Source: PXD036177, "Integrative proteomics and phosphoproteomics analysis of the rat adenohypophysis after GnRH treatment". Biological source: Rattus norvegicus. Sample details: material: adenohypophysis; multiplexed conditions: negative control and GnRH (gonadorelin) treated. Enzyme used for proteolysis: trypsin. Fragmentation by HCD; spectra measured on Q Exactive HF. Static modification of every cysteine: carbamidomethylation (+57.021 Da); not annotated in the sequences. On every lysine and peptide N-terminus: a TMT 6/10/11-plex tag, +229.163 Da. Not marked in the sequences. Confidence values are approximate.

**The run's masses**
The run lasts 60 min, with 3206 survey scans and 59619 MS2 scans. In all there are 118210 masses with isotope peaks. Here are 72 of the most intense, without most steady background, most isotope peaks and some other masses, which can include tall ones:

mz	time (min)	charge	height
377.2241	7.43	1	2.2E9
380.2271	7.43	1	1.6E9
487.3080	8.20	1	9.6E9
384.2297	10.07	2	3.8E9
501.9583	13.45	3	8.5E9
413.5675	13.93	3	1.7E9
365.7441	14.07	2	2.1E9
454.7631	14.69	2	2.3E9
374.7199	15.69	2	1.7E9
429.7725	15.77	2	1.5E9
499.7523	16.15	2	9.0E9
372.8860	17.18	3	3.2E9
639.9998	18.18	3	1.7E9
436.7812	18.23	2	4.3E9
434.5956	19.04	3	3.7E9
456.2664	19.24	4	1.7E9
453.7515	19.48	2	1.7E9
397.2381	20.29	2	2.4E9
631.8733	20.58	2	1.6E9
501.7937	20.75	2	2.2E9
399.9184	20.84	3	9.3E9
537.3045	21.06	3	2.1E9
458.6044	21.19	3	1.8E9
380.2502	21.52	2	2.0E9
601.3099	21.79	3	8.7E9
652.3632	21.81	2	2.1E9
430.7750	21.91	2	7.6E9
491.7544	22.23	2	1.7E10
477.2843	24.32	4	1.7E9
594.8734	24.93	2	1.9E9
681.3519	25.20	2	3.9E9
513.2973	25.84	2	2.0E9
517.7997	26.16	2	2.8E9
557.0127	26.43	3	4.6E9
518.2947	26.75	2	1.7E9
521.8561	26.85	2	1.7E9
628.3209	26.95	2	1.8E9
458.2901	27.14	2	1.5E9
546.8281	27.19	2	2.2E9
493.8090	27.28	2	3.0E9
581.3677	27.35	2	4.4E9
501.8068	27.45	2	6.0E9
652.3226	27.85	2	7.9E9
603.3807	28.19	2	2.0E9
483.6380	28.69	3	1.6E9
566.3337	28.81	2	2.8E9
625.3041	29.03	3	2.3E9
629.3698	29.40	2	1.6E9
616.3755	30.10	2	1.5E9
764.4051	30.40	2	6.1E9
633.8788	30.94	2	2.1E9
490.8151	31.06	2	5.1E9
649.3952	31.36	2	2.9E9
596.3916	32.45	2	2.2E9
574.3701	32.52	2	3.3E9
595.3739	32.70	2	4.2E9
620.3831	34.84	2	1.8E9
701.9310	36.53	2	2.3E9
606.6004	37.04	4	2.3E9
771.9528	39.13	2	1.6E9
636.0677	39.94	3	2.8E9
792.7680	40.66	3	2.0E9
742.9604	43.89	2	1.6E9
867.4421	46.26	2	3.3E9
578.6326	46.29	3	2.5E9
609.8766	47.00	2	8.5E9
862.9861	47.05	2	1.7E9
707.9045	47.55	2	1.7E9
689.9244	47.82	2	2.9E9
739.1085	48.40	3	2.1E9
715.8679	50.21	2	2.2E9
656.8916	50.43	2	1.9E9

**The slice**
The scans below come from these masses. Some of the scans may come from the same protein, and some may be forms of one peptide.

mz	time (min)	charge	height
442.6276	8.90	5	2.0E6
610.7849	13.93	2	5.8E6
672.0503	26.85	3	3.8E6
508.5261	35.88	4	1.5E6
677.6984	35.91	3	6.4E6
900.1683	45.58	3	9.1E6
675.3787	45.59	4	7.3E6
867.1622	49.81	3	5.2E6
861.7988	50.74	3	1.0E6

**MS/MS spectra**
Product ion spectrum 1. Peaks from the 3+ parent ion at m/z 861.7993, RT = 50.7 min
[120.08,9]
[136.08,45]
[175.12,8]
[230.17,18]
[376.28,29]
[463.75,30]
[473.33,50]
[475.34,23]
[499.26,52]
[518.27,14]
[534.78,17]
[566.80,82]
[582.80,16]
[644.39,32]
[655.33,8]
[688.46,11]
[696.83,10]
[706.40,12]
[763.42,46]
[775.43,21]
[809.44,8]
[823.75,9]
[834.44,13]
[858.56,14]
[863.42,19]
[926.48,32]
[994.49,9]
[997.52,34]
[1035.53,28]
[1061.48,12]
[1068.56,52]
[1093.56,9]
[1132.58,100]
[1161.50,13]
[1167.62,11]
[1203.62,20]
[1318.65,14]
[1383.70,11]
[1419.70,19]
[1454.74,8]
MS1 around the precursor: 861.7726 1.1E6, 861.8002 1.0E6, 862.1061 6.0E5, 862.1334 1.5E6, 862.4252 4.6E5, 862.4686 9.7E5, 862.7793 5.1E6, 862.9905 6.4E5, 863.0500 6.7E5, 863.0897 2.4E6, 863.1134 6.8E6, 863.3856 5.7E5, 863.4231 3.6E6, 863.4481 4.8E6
Candidate: YM[Oxidation]NSGPVVAM[Oxidation]VWEGLNVVK (prob. 0.90)
From: Nucleoside diphosphate kinase B (Nme2, P19804)
Ions assigned:
376.28,y1
475.34,y2
688.46,y4
858.56,y6
994.49,b7
1093.56,b8
136.08,immonium Y
230.17,cleaved tag
Looks chimeric with: ALYEGYAAVTDAPPECFLTLR, charge 3, m/z 862.78; its peaks: y1 175.12, b4 706.40, b5 763.42, y6 809.44, b6 926.48, b7 997.52, y8 1035.53, b8 1068.56, y9 1132.58, b9 1167.62, y10 1203.62, y11 1318.65, b11 1383.70, y12 1419.70, b12 1454.74

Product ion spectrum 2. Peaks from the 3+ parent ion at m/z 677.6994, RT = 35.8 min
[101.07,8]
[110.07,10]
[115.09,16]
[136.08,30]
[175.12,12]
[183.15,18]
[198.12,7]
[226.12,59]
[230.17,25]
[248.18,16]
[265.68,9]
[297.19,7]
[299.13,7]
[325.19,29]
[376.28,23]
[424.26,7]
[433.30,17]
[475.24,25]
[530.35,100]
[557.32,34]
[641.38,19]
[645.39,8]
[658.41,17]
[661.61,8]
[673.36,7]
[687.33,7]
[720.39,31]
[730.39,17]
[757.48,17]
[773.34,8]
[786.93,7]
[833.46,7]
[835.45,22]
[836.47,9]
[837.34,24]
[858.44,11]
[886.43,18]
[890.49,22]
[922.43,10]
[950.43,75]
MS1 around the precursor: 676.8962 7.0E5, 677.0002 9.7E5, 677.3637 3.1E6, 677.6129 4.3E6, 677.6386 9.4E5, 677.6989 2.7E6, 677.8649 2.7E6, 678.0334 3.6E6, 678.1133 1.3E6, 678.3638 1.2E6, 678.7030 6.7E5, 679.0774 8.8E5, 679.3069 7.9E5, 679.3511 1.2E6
Candidate: M[Oxidation]ADCGGLPQVVQPGK (prob. 0.99)
From: Protein NDRG3 (Ndrg3, Q6AYR2)
Ions assigned:
376.28,y1
433.30,y2
530.35,y3
265.68,y3++
658.41,y4
757.48,y5
837.34,b6
950.43,b7
641.38,y4-NH3
886.43,b7-CH4SO
325.19,int PQV
424.26,int PQVV
101.07,immonium Q
230.17,cleaved tag
Looks chimeric with: QAQYLGM[Oxidation]PINGPFKPDHYR, charge 4, m/z 677.36; its peaks: y1 175.12, y3 475.24, b3 557.32, b4 720.39, b6 890.49

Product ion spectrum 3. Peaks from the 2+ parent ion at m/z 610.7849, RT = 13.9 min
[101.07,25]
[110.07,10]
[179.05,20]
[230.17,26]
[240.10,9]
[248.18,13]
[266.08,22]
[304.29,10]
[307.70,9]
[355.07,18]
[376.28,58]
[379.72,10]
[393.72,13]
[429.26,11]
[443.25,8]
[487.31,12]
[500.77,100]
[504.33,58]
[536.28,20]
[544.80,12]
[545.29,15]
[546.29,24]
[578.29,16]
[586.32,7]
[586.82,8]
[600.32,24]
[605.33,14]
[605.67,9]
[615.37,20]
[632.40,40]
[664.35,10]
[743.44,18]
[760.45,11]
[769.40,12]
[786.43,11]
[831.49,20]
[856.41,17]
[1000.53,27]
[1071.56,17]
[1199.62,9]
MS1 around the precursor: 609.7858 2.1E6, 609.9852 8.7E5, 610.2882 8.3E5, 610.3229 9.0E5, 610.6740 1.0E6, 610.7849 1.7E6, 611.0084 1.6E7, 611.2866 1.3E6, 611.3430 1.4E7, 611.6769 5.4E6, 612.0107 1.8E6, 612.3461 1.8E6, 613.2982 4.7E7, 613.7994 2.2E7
Candidate: HQTMEVSC (prob. 0.90)
From: Protein NDRG3 (Ndrg3, Q6AYR2)
Ions assigned:
179.05,y1
266.08,y2
856.41,b5
101.07,immonium Q
110.07,immonium H
230.17,cleaved tag
Looks chimeric with: REEAAVDAQQQK, charge 3, m/z 611.01; its peaks: y1 376.28, y2 504.33, y3 632.40, y4 760.45, b5 786.43, y5 831.49, b7 1000.53, b8 1071.56, b9 1199.62

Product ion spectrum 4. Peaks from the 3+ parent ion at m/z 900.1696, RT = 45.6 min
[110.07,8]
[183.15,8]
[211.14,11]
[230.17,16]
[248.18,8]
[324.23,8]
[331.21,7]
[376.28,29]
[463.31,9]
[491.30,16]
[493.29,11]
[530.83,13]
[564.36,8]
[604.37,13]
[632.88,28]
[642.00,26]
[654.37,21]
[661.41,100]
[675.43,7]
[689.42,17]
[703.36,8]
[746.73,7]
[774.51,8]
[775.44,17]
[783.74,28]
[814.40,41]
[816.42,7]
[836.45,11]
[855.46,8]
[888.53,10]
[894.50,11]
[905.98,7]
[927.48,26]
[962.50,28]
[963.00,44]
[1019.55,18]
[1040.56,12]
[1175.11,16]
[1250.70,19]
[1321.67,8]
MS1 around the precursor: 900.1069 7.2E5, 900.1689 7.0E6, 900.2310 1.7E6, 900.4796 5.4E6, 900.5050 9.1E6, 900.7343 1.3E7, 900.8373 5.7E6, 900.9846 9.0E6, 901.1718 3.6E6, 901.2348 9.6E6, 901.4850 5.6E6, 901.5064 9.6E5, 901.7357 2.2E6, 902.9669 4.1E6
Candidate: KYPNVFGIGDCTNLPTSK (prob. 0.99)
From: Sulfide:quinone oxidoreductase, mitochondrial (Sqor, A0A9K3Y7D1)
Ions assigned:
376.28,y1
463.31,y2
564.36,y3
661.41,y4
331.21,y4++
888.53,y6
1321.67,y10
530.83,b5++
604.37,b6++
632.88,b7++
689.42,b8++
775.44,b10++
855.46,b11++
905.98,b12++
963.00,b13++
1019.55,b14++
183.15,int LP-CO
211.14,int LP
230.17,cleaved tag

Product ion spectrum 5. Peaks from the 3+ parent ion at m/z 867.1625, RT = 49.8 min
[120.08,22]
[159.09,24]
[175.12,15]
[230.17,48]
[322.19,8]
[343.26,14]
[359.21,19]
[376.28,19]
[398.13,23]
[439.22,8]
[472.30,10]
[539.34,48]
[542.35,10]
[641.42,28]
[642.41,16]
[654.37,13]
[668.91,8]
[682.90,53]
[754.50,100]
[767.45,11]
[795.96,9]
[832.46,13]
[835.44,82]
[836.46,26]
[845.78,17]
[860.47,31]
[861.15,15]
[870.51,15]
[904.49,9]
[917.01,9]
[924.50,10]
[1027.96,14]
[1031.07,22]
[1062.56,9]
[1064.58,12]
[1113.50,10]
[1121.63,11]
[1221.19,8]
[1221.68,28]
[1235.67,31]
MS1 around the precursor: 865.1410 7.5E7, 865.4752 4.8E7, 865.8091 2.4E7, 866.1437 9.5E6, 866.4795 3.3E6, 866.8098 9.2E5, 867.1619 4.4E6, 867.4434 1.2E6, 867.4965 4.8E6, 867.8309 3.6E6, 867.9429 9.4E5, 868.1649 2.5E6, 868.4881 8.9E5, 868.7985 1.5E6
Candidate: EIGLW[Dioxidation]FKPEELIDYK (prob. 0.90)
From: Nucleoside diphosphate kinase B (Nme2, P19804)
Ions assigned:
376.28,y1
539.34,y2
654.37,y3
767.45,y4
1235.67,y8
870.51,y10++
1064.58,y13++
359.21,b1
472.30,b2
642.41,b4
860.47,b5
682.90,b7++
795.96,b9++
917.01,b11++
1031.07,b13++
861.15,parent-H2O+++
120.08,immonium F
159.09,immonium W
230.17,cleaved tag

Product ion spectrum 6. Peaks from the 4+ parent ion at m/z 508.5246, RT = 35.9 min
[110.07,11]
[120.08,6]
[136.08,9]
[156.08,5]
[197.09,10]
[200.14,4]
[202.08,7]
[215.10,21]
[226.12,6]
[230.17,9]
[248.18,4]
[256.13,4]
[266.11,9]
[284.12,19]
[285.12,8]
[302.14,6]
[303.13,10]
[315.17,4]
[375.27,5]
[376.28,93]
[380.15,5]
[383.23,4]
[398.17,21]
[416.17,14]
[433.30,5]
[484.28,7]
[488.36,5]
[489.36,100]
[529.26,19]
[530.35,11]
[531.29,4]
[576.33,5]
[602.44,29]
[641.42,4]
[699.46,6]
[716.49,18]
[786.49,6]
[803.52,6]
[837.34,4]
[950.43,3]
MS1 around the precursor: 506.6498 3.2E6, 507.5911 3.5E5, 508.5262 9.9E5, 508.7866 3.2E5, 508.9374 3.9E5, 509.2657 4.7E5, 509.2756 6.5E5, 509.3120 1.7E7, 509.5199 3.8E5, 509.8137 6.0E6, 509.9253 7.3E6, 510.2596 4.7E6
Same neutral mass as scan 2, at another charge and at about the same time. Recurring here: that scan's b6, b7, y1, y2 and y3.
Candidate: M[Oxidation]ADCGGLPQVVQPGK (prob. 0.75) or SENMMVTEYNLLK isolated at M+1 (prob. 0.10)
Different peptides fit this precursor.
From: Protein NDRG3 (Ndrg3, Q6AYR2), if the peptide is right
Ions assigned for the first candidate:
376.28,y1
433.30,y2
530.35,y3
837.34,b6
950.43,b7
230.17,cleaved tag

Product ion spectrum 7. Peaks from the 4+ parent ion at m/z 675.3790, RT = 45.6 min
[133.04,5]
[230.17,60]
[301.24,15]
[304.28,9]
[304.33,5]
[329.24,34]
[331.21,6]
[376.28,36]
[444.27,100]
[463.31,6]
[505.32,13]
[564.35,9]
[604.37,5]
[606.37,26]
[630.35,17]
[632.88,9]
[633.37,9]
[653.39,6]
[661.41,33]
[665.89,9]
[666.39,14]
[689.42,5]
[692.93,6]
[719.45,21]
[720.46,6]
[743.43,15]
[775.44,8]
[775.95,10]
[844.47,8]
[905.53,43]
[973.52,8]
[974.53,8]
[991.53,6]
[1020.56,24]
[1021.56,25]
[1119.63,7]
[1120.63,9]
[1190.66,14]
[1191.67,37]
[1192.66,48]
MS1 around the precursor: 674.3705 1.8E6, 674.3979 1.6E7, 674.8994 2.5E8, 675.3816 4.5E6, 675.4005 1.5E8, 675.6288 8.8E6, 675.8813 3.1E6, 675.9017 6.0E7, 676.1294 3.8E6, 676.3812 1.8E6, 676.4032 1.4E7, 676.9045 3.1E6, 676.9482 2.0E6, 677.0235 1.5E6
The same neutral mass as scan 4, at another charge and at about the same time. The peaks in common include that scan's b7++, b8++, b10++, y1, y2, y3, y4 and y4++.
Candidate: KYPNVFGIGDCTNLPTSK (prob. 0.90)
From: Sulfide:quinone oxidoreductase, mitochondrial (Sqor, A0A9K3Y7D1)
Ions assigned:
376.28,y1
463.31,y2
564.35,y3
661.41,y4
331.21,y4++
604.37,b6++
632.88,b7++
689.42,b8++
775.44,b10++
133.04,immonium C(cam)
230.17,cleaved tag
633.37,b7++ isotope
775.95,b10++ isotope
Looks chimeric with: VDWLTEK, charge 2, m/z 674.90; its peaks: b2 444.27, y2 505.32, y3 606.37, b3 630.35, y4 719.45, b4 743.43, b5 844.47, y5 905.53, b6 973.52, y6 1020.56

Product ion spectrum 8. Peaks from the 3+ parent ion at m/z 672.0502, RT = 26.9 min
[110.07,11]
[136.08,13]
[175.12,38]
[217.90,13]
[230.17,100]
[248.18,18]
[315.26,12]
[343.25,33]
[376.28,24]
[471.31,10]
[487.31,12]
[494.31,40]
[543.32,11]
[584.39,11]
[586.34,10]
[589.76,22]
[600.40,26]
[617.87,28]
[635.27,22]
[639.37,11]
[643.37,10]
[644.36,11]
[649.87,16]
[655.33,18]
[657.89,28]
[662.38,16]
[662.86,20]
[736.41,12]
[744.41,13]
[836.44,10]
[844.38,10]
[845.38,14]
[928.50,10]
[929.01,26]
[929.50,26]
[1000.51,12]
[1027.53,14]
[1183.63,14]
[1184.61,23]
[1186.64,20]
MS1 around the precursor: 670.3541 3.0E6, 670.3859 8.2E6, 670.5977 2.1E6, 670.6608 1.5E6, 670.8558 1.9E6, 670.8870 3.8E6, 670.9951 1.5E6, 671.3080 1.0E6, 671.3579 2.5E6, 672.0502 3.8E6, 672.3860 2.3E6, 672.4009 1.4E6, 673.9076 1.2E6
Candidate: LGETNPADSKPGTIR (prob. 0.60)
From: Nucleoside diphosphate kinase B (Nme2, P19804) (or a close relative), if the peptide is right
Ions assigned:
175.12,y1
543.32,y5
494.31,y7++
836.44,y14++
343.25,b1
744.41,b5
1027.53,b8
736.41,b10++
315.26,a1
230.17,cleaved tag

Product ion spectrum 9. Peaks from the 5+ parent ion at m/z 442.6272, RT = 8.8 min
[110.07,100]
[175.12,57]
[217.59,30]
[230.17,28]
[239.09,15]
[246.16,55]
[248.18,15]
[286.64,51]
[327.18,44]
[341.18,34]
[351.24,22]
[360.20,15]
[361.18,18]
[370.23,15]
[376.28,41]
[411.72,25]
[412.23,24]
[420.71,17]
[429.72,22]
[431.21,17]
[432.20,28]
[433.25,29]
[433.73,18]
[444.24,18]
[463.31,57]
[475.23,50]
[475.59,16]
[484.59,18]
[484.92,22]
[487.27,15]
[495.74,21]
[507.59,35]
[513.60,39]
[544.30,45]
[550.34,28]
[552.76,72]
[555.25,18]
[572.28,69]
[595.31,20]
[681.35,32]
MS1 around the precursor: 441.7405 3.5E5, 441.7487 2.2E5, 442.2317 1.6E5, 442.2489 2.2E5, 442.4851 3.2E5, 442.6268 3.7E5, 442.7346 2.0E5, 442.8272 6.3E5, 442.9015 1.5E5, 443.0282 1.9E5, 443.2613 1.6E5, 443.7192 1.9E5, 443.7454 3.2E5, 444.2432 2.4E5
Candidate: GAEGHPGERPPHSVPNN[Deamidated]AR (prob. 0.80) or GAEGHPGERPPHSVPN[Deamidated]NAR (prob. 0.15)
Too few site-determining ions to place the modification firmly.
From: N-alpha-acetyltransferase 30 (Naa30, D3ZWS6)
Ions assigned for the first candidate:
175.12,y1
246.16,y2
361.18,y3
475.23,y4
572.28,y5
286.64,y5++
487.27,b3
544.30,b4
681.35,b5
341.18,b5++
484.59,b12+++
513.60,b13+++
555.25,y5-NH3
110.07,immonium H
230.17,cleaved tag
484.92,b12+++ isotope

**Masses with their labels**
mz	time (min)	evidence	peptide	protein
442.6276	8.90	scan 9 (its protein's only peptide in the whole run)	GAEGHPGERPPHSVPNN[Deamidated]AR (site uncertain)	Naa30 (rests on one peptide)
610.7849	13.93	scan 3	HQTMEVSC	Ndrg3
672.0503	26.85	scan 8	LGETNPADSKPGTIR (uncertain)	Nme2 (or a close relative), if the peptide is right
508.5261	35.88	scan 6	M[Oxidation]ADCGGLPQVVQPGK (uncertain)	Ndrg3, if the peptide is right
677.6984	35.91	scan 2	M[Oxidation]ADCGGLPQVVQPGK	Ndrg3
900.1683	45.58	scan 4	KYPNVFGIGDCTNLPTSK	Sqor
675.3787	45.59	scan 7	KYPNVFGIGDCTNLPTSK	Sqor
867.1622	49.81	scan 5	EIGLW[Dioxidation]FKPEELIDYK	Nme2
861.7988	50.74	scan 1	YM[Oxidation]NSGPVVAM[Oxidation]VWEGLNVVK	Nme2

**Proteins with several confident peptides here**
- Scans 1 and 5: 2 peptides of Nucleoside diphosphate kinase B (Nme2, P19804). These scans cover residues 67-85 and 129-143 of its 152 residues. Scan 8 may belong here too.
- Scans 2 and 3: 2 peptides of Protein NDRG3 (Ndrg3, Q6AYR2). These scans cover residues 287-301 and 368-375 of its 375 residues. Scan 6 may belong here too.